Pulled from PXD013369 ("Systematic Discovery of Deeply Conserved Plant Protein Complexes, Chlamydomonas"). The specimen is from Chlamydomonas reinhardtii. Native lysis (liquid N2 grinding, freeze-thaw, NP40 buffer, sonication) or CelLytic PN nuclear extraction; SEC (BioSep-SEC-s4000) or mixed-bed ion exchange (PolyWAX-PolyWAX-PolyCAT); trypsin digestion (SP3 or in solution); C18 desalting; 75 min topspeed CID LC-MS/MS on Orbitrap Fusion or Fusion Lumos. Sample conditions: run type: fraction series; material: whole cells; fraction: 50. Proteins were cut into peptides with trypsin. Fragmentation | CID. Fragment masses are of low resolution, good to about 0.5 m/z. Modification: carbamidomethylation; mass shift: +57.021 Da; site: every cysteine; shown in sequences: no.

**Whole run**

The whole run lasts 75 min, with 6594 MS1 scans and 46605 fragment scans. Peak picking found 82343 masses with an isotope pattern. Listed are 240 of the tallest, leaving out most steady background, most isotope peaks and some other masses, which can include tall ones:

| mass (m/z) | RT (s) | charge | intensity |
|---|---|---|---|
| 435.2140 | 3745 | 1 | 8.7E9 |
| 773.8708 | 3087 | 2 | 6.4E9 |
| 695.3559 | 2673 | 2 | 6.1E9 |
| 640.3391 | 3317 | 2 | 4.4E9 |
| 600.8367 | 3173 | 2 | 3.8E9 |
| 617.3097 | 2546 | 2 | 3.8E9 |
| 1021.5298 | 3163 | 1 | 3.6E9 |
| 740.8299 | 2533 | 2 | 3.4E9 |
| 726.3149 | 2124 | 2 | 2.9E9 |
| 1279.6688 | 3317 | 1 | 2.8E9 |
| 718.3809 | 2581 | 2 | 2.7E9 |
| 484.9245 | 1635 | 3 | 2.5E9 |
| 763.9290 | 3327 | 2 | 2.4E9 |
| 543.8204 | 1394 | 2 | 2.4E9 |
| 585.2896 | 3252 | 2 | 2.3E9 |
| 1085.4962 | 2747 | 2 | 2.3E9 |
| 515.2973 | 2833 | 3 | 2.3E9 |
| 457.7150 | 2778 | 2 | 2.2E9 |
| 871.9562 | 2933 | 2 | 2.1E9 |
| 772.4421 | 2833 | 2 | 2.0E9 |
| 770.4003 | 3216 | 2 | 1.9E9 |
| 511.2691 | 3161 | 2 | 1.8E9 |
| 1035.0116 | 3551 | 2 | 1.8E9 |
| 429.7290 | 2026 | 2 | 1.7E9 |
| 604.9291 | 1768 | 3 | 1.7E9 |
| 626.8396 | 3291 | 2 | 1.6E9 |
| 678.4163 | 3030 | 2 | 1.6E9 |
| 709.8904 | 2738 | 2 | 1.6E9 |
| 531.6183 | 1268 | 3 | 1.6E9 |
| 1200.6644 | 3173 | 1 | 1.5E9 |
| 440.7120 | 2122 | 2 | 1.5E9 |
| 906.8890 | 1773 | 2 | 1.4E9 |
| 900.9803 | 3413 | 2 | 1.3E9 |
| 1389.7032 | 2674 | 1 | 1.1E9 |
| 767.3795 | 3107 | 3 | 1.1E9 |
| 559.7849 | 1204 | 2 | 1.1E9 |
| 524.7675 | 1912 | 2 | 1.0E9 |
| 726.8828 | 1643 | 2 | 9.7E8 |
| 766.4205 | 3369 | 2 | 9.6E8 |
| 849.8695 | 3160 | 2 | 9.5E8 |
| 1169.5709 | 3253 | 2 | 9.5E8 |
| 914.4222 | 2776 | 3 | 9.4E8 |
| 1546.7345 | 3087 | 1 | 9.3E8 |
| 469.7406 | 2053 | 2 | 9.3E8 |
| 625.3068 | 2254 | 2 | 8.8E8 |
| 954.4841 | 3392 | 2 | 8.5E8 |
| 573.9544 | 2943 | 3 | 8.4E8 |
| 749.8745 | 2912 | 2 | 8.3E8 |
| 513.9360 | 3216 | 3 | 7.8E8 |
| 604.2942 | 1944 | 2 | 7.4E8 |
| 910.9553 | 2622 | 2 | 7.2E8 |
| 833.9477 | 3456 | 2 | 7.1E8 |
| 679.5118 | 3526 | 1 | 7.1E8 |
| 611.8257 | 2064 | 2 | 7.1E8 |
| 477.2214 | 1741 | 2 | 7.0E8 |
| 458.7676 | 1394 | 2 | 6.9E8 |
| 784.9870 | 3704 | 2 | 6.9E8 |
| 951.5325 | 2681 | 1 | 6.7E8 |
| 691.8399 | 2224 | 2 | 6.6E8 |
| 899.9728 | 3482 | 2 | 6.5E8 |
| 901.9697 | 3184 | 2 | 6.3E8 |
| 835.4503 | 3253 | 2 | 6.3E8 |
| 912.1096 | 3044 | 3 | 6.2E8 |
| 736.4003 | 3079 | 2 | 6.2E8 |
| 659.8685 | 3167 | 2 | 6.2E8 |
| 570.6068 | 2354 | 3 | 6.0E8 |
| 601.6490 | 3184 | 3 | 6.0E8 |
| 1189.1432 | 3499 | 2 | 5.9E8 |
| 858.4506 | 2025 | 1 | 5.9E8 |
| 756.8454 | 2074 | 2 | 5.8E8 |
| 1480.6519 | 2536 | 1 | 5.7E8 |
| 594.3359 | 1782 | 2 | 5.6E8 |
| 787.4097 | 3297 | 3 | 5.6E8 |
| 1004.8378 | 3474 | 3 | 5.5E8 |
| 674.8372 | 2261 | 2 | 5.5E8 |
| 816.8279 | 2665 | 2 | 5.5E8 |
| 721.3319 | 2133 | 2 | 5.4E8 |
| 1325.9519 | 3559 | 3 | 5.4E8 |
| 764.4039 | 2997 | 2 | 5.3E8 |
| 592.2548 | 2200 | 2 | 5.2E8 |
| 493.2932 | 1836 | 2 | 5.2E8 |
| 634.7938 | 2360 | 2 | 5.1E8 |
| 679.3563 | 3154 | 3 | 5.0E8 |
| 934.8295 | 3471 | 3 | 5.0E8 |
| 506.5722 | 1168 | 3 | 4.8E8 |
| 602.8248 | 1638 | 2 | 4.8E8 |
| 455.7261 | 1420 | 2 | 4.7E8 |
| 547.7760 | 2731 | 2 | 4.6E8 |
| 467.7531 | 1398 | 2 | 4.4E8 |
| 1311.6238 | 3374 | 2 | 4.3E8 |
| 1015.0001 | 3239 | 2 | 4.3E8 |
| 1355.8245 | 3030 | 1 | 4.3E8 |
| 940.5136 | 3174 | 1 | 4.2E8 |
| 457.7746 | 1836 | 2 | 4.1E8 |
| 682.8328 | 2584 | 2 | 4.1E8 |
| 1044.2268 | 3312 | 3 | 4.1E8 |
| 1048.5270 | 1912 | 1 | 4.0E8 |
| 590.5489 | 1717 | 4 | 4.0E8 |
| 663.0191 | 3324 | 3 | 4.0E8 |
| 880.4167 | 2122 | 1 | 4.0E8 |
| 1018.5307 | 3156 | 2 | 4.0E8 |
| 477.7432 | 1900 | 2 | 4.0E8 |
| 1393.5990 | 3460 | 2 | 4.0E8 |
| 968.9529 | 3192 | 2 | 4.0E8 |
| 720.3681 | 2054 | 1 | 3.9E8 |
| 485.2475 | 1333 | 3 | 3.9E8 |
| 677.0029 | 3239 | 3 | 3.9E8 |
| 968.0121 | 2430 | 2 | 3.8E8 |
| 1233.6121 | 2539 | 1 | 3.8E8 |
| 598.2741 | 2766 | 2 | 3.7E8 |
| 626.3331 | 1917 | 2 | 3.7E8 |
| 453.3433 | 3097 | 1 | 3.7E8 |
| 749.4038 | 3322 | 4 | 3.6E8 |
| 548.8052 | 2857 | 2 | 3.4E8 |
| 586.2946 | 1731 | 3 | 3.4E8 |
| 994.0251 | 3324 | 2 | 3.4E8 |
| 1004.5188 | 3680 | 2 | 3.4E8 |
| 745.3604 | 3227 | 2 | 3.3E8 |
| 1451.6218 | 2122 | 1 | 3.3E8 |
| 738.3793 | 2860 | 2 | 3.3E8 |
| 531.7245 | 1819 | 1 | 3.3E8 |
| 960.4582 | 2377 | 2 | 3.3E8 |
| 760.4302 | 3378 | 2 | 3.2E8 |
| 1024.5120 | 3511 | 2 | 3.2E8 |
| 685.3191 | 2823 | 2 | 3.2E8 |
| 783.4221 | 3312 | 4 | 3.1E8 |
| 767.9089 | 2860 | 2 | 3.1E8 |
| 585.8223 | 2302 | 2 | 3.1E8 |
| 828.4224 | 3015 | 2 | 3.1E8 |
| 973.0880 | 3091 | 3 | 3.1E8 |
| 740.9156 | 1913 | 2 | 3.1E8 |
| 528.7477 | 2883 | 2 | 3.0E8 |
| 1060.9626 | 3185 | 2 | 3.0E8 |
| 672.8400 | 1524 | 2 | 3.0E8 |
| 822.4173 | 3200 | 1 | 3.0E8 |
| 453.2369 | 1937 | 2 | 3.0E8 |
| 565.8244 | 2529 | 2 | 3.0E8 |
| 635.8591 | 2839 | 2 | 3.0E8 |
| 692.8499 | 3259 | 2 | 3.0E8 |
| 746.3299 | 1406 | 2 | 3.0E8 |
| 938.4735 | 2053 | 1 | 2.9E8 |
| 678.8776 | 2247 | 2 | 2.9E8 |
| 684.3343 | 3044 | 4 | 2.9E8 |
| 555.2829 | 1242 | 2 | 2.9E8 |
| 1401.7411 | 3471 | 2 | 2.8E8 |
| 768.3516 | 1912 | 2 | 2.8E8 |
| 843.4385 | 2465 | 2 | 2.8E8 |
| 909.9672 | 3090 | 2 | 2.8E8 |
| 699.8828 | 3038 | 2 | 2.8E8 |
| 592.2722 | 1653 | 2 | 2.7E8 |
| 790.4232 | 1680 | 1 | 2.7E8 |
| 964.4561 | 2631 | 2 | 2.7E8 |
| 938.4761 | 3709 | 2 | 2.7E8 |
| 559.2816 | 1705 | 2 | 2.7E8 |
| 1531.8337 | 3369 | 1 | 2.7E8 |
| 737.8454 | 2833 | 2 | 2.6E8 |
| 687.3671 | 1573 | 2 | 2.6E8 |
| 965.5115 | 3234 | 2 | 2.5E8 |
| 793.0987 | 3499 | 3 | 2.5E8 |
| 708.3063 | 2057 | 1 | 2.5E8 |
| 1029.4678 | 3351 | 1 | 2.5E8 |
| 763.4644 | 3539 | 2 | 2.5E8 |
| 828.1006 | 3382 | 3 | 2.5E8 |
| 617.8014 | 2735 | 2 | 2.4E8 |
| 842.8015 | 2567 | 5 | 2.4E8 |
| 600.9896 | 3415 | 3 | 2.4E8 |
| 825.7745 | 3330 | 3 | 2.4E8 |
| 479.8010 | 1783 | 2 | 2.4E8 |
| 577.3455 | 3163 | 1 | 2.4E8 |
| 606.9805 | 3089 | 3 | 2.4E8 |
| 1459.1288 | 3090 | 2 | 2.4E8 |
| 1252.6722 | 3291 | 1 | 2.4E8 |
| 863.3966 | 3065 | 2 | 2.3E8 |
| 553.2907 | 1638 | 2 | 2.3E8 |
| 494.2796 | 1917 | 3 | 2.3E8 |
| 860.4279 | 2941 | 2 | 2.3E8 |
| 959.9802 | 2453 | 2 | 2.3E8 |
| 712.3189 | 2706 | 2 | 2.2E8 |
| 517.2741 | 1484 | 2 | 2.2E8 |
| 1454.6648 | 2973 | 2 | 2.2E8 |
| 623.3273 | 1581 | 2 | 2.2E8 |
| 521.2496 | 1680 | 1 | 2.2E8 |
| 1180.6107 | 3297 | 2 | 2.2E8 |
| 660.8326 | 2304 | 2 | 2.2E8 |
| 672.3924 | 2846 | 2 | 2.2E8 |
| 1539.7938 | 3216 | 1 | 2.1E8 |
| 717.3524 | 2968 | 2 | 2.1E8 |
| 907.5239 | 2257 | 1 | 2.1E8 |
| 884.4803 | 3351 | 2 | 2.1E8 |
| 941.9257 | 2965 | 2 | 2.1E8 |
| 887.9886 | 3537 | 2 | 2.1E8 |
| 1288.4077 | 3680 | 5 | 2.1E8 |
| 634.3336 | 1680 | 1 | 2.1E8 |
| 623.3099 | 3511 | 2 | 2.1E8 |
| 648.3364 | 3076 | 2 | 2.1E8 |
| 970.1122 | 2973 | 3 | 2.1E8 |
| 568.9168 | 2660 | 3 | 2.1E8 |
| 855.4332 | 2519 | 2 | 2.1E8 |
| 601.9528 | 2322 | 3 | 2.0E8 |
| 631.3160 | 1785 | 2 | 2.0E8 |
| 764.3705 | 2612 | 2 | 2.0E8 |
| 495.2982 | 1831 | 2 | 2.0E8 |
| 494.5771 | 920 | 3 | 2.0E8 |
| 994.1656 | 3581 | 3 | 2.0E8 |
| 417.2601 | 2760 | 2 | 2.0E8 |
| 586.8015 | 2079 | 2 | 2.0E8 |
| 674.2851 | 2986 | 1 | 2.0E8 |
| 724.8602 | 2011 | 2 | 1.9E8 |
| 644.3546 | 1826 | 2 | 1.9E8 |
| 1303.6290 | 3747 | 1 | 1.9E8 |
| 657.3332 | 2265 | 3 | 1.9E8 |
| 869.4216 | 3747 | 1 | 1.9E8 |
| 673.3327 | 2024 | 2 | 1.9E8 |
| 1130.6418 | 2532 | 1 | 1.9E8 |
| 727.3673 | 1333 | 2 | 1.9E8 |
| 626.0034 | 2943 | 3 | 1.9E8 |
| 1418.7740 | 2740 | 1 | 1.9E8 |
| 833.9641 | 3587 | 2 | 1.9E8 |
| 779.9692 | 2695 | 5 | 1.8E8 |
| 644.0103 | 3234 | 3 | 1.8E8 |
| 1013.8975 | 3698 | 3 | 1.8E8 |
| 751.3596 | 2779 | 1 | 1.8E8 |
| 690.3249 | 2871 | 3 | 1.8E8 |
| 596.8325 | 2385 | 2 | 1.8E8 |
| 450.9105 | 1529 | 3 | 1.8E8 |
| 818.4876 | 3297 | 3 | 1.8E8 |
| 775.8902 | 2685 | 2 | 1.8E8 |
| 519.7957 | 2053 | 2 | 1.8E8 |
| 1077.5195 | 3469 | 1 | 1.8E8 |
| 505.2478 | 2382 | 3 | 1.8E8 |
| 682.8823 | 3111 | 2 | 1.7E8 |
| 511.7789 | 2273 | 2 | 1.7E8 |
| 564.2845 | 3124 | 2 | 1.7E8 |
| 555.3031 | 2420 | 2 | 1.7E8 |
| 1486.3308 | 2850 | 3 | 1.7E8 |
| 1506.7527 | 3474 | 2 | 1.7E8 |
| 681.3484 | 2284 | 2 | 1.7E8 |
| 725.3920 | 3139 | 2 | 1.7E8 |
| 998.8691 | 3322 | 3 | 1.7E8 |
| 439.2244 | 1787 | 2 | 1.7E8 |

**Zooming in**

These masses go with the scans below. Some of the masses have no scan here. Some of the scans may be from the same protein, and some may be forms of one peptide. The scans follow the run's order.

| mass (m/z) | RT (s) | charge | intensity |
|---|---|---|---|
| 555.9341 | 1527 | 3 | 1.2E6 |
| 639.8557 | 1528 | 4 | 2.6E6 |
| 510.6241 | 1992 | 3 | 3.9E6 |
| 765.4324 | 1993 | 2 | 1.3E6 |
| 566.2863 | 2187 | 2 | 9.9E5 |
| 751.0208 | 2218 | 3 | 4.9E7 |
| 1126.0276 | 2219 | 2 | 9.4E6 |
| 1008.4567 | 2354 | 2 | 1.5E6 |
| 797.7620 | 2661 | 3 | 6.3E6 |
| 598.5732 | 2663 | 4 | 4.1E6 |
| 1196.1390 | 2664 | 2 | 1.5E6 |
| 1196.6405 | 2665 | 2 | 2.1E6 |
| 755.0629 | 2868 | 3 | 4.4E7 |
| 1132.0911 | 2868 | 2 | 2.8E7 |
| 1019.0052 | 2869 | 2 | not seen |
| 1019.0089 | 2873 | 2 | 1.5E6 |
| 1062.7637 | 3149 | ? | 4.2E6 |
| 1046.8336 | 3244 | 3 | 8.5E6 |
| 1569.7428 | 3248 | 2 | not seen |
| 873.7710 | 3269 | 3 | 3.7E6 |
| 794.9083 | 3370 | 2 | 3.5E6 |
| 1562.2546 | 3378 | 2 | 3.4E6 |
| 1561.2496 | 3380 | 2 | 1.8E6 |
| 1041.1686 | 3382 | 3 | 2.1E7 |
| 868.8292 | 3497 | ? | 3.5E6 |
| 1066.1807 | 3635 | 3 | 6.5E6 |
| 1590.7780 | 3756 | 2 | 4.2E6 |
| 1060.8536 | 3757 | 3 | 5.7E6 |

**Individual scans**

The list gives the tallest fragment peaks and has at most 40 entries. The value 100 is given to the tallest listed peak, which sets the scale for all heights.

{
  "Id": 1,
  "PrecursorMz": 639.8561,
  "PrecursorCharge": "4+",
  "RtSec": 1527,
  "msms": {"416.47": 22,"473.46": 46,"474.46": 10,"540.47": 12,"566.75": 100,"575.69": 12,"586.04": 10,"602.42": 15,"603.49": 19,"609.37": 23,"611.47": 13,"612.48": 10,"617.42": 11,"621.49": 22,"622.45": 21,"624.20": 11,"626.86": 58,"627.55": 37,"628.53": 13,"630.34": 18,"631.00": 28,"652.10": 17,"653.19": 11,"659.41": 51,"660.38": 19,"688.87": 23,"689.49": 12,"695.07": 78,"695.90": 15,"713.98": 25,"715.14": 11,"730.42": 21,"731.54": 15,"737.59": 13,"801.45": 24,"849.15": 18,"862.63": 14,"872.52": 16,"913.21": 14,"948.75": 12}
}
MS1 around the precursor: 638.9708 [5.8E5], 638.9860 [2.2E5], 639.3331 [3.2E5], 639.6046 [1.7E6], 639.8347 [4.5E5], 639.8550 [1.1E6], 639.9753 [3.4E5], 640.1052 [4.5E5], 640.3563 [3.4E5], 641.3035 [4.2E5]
Sequence: unknown

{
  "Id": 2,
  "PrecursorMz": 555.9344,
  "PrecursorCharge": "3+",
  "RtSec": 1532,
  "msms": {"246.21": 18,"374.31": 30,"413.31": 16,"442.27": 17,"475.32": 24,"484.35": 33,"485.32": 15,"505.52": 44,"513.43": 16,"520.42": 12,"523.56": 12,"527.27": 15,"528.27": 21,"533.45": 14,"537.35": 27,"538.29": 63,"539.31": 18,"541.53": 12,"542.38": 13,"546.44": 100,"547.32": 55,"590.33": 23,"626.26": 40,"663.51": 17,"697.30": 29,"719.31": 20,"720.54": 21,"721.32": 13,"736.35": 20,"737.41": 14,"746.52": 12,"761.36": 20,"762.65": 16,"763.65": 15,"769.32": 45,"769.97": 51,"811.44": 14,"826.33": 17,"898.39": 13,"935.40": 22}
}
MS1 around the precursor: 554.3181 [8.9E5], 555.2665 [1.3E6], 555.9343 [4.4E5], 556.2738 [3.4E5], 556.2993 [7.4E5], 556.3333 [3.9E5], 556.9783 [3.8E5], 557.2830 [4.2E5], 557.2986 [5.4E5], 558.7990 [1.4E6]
Sequence: KPDGSYLWEDGKDR (prob. 0.99)
Labelled peaks:
mz,ion
769.32,y13 2+
475.32,y4
590.33,y5
719.31,y6
761.36,b7
663.51,y11 2+
513.43,y13 3+
746.52,b13 2+

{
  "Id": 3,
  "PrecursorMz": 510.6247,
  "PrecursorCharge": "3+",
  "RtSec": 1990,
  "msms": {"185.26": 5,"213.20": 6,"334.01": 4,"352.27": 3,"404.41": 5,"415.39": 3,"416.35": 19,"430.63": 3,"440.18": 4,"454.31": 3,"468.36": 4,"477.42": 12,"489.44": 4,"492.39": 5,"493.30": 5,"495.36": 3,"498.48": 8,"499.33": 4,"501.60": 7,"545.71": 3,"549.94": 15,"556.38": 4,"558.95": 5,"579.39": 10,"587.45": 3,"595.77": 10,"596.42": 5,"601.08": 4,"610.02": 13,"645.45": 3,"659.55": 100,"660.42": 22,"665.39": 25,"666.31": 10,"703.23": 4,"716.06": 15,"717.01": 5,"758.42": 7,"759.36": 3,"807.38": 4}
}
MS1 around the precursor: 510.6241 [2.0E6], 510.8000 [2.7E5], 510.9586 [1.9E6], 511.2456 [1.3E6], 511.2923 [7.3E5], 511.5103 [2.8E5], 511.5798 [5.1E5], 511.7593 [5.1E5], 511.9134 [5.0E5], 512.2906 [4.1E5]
Sequence: VLVQLYEEPSKPK (prob. 0.99)
Labelled peaks:
mz,ion
659.55,y11 2+
716.06,y12 2+
610.02,y10 2+
213.20,b2
185.26,a2
489.44,y8 2+
556.38,y5
545.71,y9 2+

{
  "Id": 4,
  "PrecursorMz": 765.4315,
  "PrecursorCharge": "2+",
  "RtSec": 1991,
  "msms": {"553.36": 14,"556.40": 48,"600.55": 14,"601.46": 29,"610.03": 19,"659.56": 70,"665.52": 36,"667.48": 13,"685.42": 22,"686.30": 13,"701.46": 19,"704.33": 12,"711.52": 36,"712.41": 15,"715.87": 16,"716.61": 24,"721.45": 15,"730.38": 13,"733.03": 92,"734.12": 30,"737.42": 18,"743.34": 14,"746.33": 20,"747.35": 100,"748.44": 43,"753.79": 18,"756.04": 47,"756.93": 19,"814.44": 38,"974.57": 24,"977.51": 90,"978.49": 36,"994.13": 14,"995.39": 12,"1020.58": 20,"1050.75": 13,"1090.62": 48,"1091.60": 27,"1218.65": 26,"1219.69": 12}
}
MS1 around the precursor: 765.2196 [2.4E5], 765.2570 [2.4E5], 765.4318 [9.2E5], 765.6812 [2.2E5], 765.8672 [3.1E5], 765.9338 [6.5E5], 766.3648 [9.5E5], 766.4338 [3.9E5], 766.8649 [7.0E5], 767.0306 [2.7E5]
Same neutral mass as scan 3, at another charge and at about the same time. Shared peaks include that scan's y5, y10 2+, y11 2+ and y12 2+.
Sequence: VLVQLYEEPSKPK (prob. 0.99)
Labelled peaks:
mz,ion
977.51,y8
659.56,y11 2+
1090.62,y9
556.40,y5
814.44,y7
978.49,y8 13C
1091.60,y9 13C
1218.65,y10
974.57,b8
685.42,y6
610.03,y10 2+
715.87,y12 2+
553.36,b5
1219.69,y10 13C

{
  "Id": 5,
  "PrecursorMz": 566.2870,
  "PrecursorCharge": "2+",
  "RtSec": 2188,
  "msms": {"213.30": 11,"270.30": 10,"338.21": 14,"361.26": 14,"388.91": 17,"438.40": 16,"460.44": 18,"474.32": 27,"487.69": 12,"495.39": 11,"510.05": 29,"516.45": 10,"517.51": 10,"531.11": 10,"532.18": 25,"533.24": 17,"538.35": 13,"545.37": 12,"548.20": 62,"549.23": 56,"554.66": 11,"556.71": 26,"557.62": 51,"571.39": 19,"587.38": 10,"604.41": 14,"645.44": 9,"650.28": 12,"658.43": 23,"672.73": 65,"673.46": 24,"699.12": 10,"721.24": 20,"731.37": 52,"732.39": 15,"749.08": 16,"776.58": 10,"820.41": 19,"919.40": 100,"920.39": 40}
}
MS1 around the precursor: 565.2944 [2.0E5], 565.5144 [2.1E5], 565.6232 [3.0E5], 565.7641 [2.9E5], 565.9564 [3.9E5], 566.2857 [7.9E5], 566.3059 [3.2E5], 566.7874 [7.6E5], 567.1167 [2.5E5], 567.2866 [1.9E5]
Sequence: IVGMCPELGR (prob. 0.99)
Labelled peaks:
mz,ion
919.40,y8
731.37,y6
557.62,parent-H2O 2+
920.39,y8 13C
510.05,y9 2+
474.32,y4
658.43,b6
571.39,y5
460.44,y8 2+
732.39,y6 13C
213.30,b2
270.30,b3

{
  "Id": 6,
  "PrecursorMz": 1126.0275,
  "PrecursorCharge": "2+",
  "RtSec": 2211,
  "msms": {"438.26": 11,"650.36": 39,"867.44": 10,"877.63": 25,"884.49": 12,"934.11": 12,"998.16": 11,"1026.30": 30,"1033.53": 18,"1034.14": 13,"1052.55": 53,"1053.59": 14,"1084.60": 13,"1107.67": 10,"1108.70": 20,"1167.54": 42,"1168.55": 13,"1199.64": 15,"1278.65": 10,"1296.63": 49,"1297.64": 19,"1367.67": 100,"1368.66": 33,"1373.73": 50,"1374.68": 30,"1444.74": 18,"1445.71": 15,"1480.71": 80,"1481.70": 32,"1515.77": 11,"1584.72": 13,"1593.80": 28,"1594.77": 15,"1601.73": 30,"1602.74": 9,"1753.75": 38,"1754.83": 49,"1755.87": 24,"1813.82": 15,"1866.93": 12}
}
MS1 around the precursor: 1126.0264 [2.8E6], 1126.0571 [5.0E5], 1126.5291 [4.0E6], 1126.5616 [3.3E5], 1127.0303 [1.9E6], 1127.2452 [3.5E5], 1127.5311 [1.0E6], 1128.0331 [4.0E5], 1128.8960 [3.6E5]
Sequence: GQAQLCILAEDCNQPDYKK (prob. 0.99)
Labelled peaks:
mz,ion
1367.67,y11
1480.71,y12
1052.55,y8
1754.83,y14 13C
1296.63,y10
1167.54,y9
650.36,y5
1753.75,y14
1368.66,y11 13C
1481.70,y12 13C
1601.73,b14
1593.80,y13
877.63,y14 2+
1297.64,y10 13C
1033.53,y17 2+
1199.64,b11
1813.82,b16
1594.77,y13 13C
1053.59,y8 13C
1584.72,b14-NH3
1168.55,y9 13C
1084.60,b10
884.49,b8
1866.93,y15
934.11,y15 2+
438.26,y3
998.16,y16 2+
1278.65,y10-H2O
867.44,b8-NH3
1602.74,b14 13C

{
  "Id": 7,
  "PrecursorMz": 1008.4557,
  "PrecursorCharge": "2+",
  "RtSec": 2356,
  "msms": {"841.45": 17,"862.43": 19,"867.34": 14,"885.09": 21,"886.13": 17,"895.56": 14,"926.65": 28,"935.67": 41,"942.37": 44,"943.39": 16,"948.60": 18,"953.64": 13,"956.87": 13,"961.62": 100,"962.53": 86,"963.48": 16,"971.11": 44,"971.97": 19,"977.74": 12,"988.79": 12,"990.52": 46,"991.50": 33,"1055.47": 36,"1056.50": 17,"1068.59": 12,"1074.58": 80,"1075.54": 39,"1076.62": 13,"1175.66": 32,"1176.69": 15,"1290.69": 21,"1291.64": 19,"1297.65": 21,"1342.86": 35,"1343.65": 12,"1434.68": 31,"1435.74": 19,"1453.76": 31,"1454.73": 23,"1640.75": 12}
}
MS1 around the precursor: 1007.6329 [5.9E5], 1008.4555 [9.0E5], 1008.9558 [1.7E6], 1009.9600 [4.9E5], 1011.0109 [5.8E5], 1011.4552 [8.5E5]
Sequence: KVVGCSCAVITDYGEETAG (prob. 0.99)
Labelled peaks:
mz,ion
961.62,b9
1074.58,b10
942.37,y9
971.11,b18 2+
935.67,b17 2+
1075.54,b10 13C
1055.47,y10
1175.66,b11
1453.76,b13
1454.73,b13 13C
885.09,b16 2+
1290.69,b12
1291.64,b12 13C
862.43,b8
1056.50,y10 13C
841.45,y8
943.39,y9 13C
1176.69,b11 13C

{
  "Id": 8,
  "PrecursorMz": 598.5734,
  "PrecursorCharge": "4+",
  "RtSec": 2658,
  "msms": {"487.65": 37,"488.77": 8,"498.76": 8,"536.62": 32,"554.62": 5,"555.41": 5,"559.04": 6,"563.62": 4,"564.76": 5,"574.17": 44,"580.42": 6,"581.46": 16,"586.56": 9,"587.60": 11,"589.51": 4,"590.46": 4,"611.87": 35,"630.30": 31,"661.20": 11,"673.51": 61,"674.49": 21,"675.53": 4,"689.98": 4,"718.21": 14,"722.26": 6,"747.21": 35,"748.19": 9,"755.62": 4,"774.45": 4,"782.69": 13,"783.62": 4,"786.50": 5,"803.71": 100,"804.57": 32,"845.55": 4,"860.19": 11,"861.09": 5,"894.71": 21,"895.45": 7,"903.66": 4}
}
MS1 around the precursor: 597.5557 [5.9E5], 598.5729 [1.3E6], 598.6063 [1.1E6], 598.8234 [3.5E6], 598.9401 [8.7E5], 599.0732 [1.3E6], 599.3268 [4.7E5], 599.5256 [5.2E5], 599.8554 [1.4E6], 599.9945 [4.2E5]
Sequence: KLIEALCAEHNVNLISVPENK (prob. 0.90)
Labelled peaks:
mz,ion
803.71,b14 2+
673.51,y6
487.65,y4
747.21,y13 2+ or b13 2+
894.71,b16-H2O 2+
674.49,y6 13C
782.69,y14 2+
860.19,b15 2+
586.56,y5
488.77,y4 13C
555.41,b5
786.50,y7
903.66,b16 2+

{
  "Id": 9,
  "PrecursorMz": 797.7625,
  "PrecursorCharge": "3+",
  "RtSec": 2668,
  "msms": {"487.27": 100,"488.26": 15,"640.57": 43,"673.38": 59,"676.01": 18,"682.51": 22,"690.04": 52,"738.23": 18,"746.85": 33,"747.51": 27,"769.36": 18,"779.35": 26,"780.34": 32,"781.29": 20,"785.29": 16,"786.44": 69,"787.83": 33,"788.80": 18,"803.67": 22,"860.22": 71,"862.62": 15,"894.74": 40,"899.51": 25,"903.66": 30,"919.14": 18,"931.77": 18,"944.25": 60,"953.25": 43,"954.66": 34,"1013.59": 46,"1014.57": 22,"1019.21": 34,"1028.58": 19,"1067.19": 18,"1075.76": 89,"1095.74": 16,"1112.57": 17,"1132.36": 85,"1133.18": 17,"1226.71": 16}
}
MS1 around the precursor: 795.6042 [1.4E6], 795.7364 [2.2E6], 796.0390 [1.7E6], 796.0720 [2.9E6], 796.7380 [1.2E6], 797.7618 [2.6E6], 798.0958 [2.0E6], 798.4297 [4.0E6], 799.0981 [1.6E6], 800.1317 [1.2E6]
Same neutral mass as scan 8, at another charge and at about the same time. The peaks in common include that scan's b14 2+, b15 2+, b16 2+, y4, y6 and y7.
Sequence: KLIEALCAEHNVNLISVPENK (prob. 0.99)
Labelled peaks:
mz,ion
487.27,y4
1075.76,y19 2+
1132.36,y20 2+
860.22,b15 2+
786.44,y7
673.38,y6
690.04,b12 2+
1013.59,y9
640.57,b11 2+
953.25,b17 2+
954.66,y17 2+
1019.21,y18 2+
746.85,y13 2+ or b13 2+
903.66,b16 2+
899.51,y8 or b8
803.67,b14 2+
682.51,y12 2+
1014.57,y9 13C
1028.58,b9
769.36,y7-NH3
919.14,y16 2+
1112.57,y10
1226.71,y11
488.26,y4 13C
862.62,y15 2+

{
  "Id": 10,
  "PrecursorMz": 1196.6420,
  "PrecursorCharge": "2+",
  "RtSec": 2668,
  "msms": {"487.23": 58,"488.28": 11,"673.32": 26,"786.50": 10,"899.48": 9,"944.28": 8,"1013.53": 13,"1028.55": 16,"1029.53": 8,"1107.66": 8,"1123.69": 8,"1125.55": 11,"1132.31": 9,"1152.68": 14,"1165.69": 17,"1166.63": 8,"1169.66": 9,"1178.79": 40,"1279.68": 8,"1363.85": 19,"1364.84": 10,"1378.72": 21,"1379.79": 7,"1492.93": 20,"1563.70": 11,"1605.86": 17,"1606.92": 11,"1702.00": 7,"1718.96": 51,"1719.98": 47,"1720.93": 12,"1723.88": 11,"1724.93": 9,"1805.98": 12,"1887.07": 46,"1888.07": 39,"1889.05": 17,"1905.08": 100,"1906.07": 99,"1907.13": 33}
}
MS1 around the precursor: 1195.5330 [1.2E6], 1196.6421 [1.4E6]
Sequence: KLIEALCAEHNVNLISVPENK picked at isotope +1 (prob. 0.99)
Labelled peaks:
mz,ion
1905.08,b17
1906.07,b17 13C
487.23,y4
1718.96,b15
1719.98,b15 13C
1887.07,b17-H2O
1888.07,b17-H2O 13C
673.32,y6
1378.72,b12
1492.93,y13
1363.85,y12
1165.69,b10
1605.86,b14
1028.55,b9
1013.53,y9
1805.98,b16
1606.92,b14 13C
1563.70,y14
488.28,y4 13C
1723.88,y15
1364.84,y12 13C
786.50,y7
899.48,b8 or y8
1132.31,y20 2+
1724.93,y15 13C
1166.63,b10 13C
1029.53,b9 13C
1279.68,b11
1702.00,b15-NH3
1379.79,b12 13C

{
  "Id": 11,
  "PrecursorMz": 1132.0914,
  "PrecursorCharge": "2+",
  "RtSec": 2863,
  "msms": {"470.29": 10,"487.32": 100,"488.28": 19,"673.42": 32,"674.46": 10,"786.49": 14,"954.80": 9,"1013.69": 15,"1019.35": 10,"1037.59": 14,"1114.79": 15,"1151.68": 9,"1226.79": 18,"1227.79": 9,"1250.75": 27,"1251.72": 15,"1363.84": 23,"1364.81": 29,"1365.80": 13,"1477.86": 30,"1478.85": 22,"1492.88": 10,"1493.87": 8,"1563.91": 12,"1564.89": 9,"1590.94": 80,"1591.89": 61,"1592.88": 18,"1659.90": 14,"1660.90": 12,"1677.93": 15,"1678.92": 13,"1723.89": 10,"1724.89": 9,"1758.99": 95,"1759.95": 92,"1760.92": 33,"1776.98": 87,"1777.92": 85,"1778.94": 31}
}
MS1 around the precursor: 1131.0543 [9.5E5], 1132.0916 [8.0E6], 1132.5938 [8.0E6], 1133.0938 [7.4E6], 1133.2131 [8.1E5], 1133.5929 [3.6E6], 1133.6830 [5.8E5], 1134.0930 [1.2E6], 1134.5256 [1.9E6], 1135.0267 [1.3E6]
Against scan 8, the neutral mass is about 128.10 Da lighter. Shared peaks include that scan's y4, y6 and y7.
Sequence: LIEALCAEHNVNLISVPENK (prob. 0.99)
Labelled peaks:
mz,ion
487.32,y4
1758.99,b16-H2O
1759.95,b16-H2O 13C
1776.98,b16
1777.92,b16 13C
1590.94,b14
1591.89,b14 13C
673.42,y6
1477.86,b13
1364.81,b12
1250.75,b11
1363.84,y12
1478.85,b13 13C
488.28,y4 13C
1226.79,y11
1677.93,b15
1013.69,y9
1251.72,b11 13C
1659.90,b15-H2O
1037.59,b9
786.49,y7
1678.92,b15 13C
1365.80,b12 13C
1563.91,y14
1723.89,y15
470.29,y4-NH3
674.46,y6 13C
1492.88,y13
1019.35,y18 2+
1227.79,y11 13C
1151.68,b10
1564.89,y14 13C
1724.89,y15 13C
954.80,y17 2+
1493.87,y13 13C

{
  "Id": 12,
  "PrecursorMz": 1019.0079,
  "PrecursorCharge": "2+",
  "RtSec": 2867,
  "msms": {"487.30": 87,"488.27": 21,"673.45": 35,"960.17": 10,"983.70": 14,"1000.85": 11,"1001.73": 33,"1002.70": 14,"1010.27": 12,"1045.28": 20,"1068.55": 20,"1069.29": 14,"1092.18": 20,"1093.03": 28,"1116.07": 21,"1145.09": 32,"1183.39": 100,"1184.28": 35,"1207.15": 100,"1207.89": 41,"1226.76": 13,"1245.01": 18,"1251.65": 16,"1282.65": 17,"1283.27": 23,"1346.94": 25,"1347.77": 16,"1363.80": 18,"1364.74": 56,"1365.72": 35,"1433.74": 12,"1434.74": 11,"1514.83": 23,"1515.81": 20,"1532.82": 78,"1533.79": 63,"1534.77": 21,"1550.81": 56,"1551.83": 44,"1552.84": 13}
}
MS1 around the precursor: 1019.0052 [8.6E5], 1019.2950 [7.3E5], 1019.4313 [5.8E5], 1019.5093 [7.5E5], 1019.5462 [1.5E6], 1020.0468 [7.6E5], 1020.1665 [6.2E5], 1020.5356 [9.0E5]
Against scan 11, the neutral mass is about 226.17 Da lighter. Shared peaks include scan 11's y4, y6, y11 and y12. Shifted by that mass: scan 11's b13 to 1251.65 (b11 here), b14 to 1364.74 (b12 here), b16 to 1550.81 (b14 here).
Sequence: EALCAEHNVNLISVPENK (prob. 0.90)
Labelled peaks:
mz,ion
487.30,y4
1532.82,b14-H2O
1533.79,b14-H2O 13C
1550.81,b14
1364.74,b12
1551.83,b14 13C
1365.72,b12 13C
673.45,y6
488.27,y4 13C
1363.80,y12
1251.65,b11
1226.76,y11
1010.27,parent-H2O 2+
1433.74,b13-H2O

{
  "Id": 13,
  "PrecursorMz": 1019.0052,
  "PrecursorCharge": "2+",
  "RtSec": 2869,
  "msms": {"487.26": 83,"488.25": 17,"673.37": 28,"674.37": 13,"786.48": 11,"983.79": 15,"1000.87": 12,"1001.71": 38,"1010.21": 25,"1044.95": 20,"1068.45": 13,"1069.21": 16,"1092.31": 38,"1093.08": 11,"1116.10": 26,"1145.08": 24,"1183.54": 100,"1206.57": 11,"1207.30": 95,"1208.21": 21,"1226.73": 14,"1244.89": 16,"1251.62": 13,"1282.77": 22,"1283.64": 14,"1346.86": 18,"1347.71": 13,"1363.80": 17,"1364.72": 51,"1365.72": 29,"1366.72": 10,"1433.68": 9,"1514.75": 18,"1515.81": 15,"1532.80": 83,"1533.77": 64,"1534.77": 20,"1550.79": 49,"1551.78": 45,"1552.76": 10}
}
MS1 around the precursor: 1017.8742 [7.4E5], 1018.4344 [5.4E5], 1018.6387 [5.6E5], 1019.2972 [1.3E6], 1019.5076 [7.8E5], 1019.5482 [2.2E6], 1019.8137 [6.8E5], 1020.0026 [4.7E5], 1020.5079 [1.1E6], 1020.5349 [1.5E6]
Same precursor as scan 12 and at about the same time. Recurring here: scan 12's b11, b12, b14, y4, y6, y11 and y12.
Sequence: EALCAEHNVNLISVPENK (prob. 0.90)
Labelled peaks:
mz,ion
487.26,y4
1532.80,b14-H2O
1533.77,b14-H2O 13C
1364.72,b12
1550.79,b14
1551.78,b14 13C
1365.72,b12 13C
673.37,y6
1010.21,parent-H2O 2+
488.25,y4 13C
1363.80,y12
1226.73,y11
1251.62,b11
786.48,y7
1433.68,b13-H2O

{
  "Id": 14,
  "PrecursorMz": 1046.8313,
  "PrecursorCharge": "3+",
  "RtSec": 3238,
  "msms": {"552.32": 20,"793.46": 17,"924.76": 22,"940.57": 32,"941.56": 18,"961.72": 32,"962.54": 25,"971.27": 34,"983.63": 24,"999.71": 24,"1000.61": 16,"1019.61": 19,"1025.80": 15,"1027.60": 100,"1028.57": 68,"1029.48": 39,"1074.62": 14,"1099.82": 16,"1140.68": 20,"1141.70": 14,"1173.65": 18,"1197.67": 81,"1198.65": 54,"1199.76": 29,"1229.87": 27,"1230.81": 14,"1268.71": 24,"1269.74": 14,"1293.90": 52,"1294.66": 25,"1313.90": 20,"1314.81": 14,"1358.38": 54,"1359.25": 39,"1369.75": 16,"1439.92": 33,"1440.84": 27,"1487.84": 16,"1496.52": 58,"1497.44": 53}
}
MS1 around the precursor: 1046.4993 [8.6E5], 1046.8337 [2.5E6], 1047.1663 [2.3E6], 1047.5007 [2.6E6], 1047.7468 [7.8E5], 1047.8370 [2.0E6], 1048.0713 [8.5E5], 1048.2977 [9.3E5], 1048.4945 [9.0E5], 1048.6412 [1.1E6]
Sequence: KVVGCSCAVITDYGEETAGLSM[+15.9949]LQEYLK picked at isotope +1 (prob. 0.99)
Labelled peaks:
mz,ion
1027.60,y8
1197.67,y10
1028.57,y8 13C
1496.52,b27 2+
1358.38,b25 2+
1198.65,y10 13C
1293.90,b24 2+
971.27,b18 2+
1439.92,b26 2+
940.57,y7
1229.87,b23 2+
1268.71,y11
999.71,b19 2+
924.76,y16 2+
1140.68,y9
552.32,y4
941.56,y7 13C
793.46,y6
1099.82,b21 2+
1369.75,y12
1141.70,y9 13C
1074.62,b10
1269.74,y11 13C

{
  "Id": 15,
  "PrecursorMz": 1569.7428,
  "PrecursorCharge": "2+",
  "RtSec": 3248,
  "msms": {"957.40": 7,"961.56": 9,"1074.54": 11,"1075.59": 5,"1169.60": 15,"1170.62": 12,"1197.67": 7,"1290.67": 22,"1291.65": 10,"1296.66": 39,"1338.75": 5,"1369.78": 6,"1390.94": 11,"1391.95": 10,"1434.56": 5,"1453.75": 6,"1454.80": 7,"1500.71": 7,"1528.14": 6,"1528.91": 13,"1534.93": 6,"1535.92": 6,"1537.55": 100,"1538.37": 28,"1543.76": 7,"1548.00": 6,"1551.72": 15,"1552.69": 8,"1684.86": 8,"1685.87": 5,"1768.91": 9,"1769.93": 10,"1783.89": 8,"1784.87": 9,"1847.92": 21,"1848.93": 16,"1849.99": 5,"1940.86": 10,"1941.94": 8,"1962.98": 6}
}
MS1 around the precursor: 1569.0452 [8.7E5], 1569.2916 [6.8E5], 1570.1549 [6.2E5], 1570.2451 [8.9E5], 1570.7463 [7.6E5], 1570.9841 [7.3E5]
Sequence: KVVGCSCAVITDYGEETAGLSM[+15.9949]LQEYLK picked at isotope +1 (prob. 0.90)
Labelled peaks:
mz,ion
1290.67,b12
1847.92,y16
1848.93,y16 13C
1074.54,b10
1769.93,b16 13C
1291.65,b12 13C
1940.86,b18
1768.91,b16
961.56,b9
1941.94,b18 13C
1684.86,y15
1197.67,y10
1453.75,b13
1962.98,y17
1369.78,y12
1685.87,y15 13C
1075.59,b10 13C

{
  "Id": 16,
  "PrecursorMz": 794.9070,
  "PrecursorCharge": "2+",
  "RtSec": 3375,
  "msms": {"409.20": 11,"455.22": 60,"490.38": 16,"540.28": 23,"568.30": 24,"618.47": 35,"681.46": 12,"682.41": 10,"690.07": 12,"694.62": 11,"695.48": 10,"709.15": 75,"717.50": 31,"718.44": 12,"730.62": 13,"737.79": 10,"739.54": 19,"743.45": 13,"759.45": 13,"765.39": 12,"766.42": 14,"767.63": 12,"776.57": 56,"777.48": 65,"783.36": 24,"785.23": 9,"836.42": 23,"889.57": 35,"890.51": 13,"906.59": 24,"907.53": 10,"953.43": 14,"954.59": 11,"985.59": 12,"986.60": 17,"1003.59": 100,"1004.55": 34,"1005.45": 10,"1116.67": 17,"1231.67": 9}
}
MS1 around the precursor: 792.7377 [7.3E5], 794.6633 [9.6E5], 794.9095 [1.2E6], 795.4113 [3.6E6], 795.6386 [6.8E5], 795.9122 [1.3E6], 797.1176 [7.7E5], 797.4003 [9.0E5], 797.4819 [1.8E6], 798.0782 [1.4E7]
Sequence: EPMDINTAVQMVLK (prob. 0.99)
Labelled peaks:
mz,ion
1003.59,y9
455.22,b4-H2O
618.47,y5
889.57,y8
1004.55,y9 13C
717.50,y6
568.30,b5-H2O
783.36,b7-H2O
986.60,y9-NH3
1116.67,y10
490.38,y4
953.43,b9-H2O
730.62,y13 2+
890.51,y8 13C
718.44,y6 13C
985.59,y9-H2O
954.59,b9-H2O 13C
1231.67,y11

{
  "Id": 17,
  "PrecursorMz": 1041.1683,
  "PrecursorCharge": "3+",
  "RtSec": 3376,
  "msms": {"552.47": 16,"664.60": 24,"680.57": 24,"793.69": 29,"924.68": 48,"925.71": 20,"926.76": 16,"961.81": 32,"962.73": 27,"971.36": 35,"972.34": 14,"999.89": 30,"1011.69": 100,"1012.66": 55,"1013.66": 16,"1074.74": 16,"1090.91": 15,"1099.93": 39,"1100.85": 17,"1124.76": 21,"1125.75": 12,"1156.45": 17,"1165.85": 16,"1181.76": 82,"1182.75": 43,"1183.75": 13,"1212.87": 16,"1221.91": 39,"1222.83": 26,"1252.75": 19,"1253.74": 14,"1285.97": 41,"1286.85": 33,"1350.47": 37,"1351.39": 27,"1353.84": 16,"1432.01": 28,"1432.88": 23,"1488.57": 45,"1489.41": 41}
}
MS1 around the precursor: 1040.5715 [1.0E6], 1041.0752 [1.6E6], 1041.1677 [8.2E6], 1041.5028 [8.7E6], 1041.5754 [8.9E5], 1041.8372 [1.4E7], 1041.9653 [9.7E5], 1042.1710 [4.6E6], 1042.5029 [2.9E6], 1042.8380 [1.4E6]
Relative to scan 7, this peptide measures about 1105.59 Da heavier. Recurring here: scan 7's b10 and b18 2+. Shifted by that mass, divided by the ion's charge: scan 7's b17 2+ to 1488.57 (b27 2+ here).
Sequence: KVVGCSCAVITDYGEETAGLSMLQEYLK (prob. 0.99)
Labelled peaks:
mz,ion
1011.69,y8
1181.76,y10
1012.66,y8 13C
924.68,y7
1488.57,b27 2+
1182.75,y10 13C
1285.97,b24 2+
1099.93,b21 2+
1221.91,b23 2+
1350.47,b25 2+
971.36,b18 2+
999.89,b19 2+
793.69,y6
1432.01,b26 2+
680.57,y5
1124.76,y9
925.71,y7 13C
1252.75,y11
552.47,y4
1074.74,b10
1353.84,y12
1212.87,b23-H2O 2+
1090.91,b21-H2O 2+
1253.74,y11 13C
1125.75,y9 13C

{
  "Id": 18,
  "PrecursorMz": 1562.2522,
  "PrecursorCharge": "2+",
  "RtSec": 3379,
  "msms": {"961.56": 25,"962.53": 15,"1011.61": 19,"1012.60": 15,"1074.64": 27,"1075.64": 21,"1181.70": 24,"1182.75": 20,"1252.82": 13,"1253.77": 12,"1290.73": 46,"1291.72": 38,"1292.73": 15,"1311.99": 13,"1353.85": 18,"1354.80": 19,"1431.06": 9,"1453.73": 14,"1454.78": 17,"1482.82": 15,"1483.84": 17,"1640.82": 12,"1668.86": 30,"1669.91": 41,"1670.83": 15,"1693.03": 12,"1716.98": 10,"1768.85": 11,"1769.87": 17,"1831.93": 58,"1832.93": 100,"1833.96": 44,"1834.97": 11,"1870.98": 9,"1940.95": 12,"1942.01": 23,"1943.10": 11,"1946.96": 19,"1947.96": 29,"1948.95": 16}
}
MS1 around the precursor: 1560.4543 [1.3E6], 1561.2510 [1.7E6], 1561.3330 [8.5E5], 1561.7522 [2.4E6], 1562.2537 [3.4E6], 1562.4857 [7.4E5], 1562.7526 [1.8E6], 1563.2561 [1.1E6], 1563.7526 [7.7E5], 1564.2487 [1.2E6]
Sequence: KVVGCSCAVITDYGEETAGLSMLQEYLK picked at isotope +2 (prob. 0.90)
Labelled peaks:
mz,ion
1831.93,y16
1290.73,b12
1291.72,b12 13C
1668.86,y15
1074.64,b10
961.56,b9
1181.70,y10
1075.64,b10 13C
1182.75,y10 13C
1354.80,y12 13C
1946.96,y17
1011.61,y8
1353.85,y12
962.53,b9 13C
1012.60,y8 13C
1482.82,y13
1453.73,b13
1252.82,y11
1253.77,y11 13C
1940.95,b18
1768.85,b16

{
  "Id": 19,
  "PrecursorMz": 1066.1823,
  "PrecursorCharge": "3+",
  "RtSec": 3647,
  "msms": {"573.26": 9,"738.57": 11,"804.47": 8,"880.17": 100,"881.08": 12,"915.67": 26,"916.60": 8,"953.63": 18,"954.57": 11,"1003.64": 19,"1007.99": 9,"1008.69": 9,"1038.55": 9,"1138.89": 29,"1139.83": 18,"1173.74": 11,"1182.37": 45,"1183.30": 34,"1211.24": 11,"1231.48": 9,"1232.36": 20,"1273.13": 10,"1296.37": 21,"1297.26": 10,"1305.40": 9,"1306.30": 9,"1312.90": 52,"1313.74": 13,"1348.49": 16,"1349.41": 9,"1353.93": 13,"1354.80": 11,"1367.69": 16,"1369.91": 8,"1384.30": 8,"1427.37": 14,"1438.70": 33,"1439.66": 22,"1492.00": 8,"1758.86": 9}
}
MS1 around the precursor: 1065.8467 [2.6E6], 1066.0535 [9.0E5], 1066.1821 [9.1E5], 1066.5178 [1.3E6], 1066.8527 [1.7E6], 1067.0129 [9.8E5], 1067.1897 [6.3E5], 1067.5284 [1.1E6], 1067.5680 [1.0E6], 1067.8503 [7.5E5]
Sequence: [+42.0106]-SDGEAAPVVVEEAAAPGEPM[+15.9949]DINTAVQMVLK (prob. 0.70) / [+42.0106]-SDGEAAPVVVEEAAAPGEPMDINTAVQM[+15.9949]VLK (prob. 0.20)
Same sequence; the site is what is uncertain.
Labelled peaks, assuming the first:
mz,ion
880.17,y16 2+
1312.90,y25 2+
1438.70,b15
915.67,y17 2+
1439.66,b15 13C
1003.64,y9
1367.69,b14
1348.49,y26 2+
738.57,y13 2+
1758.86,y16
573.26,b6
1231.48,y11 or b25-H2O 2+

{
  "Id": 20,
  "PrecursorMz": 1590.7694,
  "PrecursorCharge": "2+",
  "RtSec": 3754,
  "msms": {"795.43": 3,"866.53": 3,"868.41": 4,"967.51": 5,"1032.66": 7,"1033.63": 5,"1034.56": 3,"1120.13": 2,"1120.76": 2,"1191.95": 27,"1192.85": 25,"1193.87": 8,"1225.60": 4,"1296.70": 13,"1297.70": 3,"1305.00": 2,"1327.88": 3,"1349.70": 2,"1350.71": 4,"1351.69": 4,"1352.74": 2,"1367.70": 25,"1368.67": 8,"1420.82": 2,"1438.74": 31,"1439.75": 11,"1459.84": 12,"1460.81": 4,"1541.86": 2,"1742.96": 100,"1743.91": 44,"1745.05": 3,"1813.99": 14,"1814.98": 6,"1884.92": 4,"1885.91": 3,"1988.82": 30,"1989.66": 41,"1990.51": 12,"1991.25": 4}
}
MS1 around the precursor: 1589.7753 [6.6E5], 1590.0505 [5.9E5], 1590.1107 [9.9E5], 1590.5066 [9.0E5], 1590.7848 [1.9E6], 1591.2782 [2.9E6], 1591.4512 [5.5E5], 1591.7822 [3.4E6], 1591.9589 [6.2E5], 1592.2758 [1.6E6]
Sequence: [+42.0106]-SDGEAAPVVVEEAAAPGEPMDINTAVQMVLK (prob. 0.90)
Labelled peaks:
mz,ion
1742.96,y16
1743.91,y16 13C
1438.74,b15
1367.70,b14
1813.99,y17
1296.70,b13
1459.84,y13
1439.75,b15 13C
1368.67,b14 13C
1814.98,y17 13C
967.51,b10
1225.60,b12
1350.71,b14-NH3
1351.69,b14-NH3 13C
868.41,b9
1884.92,y18
1460.81,y13 13C
1297.70,b13 13C
1885.91,y18 13C
1349.70,b14-H2O
1305.00,y25 2+
1420.82,b15-H2O

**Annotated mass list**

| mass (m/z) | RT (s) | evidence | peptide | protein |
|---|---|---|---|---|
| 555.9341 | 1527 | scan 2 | KPDGSYLWEDGKDR | CBM20 domain-containing protein (A0A2K3DXW2) |
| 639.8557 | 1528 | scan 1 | unlabelled | - |
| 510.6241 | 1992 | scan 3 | VLVQLYEEPSKPK | Flagellar associated protein 174 (A8I439) |
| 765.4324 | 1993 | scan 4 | VLVQLYEEPSKPK | Flagellar associated protein 174 (A8I439) |
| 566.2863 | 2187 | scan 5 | IVGMCPELGR | CBM20 domain-containing protein (A0A2K3DXW2) |
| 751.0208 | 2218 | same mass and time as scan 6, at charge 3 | GQAQLCILAEDCNQPDYKK | 40S ribosomal protein S12 (A8J9T0) |
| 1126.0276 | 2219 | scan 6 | GQAQLCILAEDCNQPDYKK | 40S ribosomal protein S12 (A8J9T0) |
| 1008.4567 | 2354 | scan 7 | KVVGCSCAVITDYGEETAG | 40S ribosomal protein S12 (A8J9T0) |
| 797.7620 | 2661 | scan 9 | KLIEALCAEHNVNLISVPENK | 40S ribosomal protein S12 (A8J9T0) |
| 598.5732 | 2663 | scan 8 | KLIEALCAEHNVNLISVPENK | 40S ribosomal protein S12 (A8J9T0) |
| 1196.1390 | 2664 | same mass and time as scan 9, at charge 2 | KLIEALCAEHNVNLISVPENK | 40S ribosomal protein S12 (A8J9T0) |
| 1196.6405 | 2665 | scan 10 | KLIEALCAEHNVNLISVPENK picked at isotope +1 | 40S ribosomal protein S12 (A8J9T0) |
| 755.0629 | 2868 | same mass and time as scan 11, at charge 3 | LIEALCAEHNVNLISVPENK | 40S ribosomal protein S12 (A8J9T0) |
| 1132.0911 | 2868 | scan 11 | LIEALCAEHNVNLISVPENK | 40S ribosomal protein S12 (A8J9T0) |
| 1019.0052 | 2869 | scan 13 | EALCAEHNVNLISVPENK | 40S ribosomal protein S12 (A8J9T0) |
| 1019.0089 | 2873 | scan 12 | EALCAEHNVNLISVPENK | 40S ribosomal protein S12 (A8J9T0) |
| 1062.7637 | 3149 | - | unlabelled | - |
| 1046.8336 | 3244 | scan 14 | KVVGCSCAVITDYGEETAGLSM[+15.9949]LQEYLK picked at isotope +1 | 40S ribosomal protein S12 (A8J9T0) |
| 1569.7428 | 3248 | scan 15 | KVVGCSCAVITDYGEETAGLSM[+15.9949]LQEYLK picked at isotope +1 | 40S ribosomal protein S12 (A8J9T0) |
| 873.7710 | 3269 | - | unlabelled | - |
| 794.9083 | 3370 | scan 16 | EPMDINTAVQMVLK | 40S ribosomal protein S12 (A8J9T0) |
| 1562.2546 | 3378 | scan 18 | KVVGCSCAVITDYGEETAGLSMLQEYLK picked at isotope +2 | 40S ribosomal protein S12 (A8J9T0) |
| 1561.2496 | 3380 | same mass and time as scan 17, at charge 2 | KVVGCSCAVITDYGEETAGLSMLQEYLK | 40S ribosomal protein S12 (A8J9T0) |
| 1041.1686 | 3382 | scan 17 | KVVGCSCAVITDYGEETAGLSMLQEYLK | 40S ribosomal protein S12 (A8J9T0) |
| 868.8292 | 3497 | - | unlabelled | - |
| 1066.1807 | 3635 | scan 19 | [+42.0106]-SDGEAAPVVVEEAAAPGEPM[+15.9949]DINTAVQMVLK (site uncertain) | 40S ribosomal protein S12 (A8J9T0) |
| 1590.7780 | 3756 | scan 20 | [+42.0106]-SDGEAAPVVVEEAAAPGEPMDINTAVQMVLK | 40S ribosomal protein S12 (A8J9T0) |
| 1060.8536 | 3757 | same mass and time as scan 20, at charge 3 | [+42.0106]-SDGEAAPVVVEEAAAPGEPMDINTAVQMVLK | 40S ribosomal protein S12 (A8J9T0) |

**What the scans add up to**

- Scans 2 and 5: 2 peptides of CBM20 domain-containing protein (CHLRE_03g183300v5, A0A2K3DXW2). These scans cover residues 94-103 and 139-152 of its 175 residues.
- Scans 6, 7, 8, 9, 10, 11, 12, 13, 14, 15, 16, 17, 18, 19 and 20: 8 peptides of 40S ribosomal protein S12 (CHLRE_04g214503v5, A8J9T0). These scans cover residues 2-32, 54-92 and 111-138 of its 140 residues.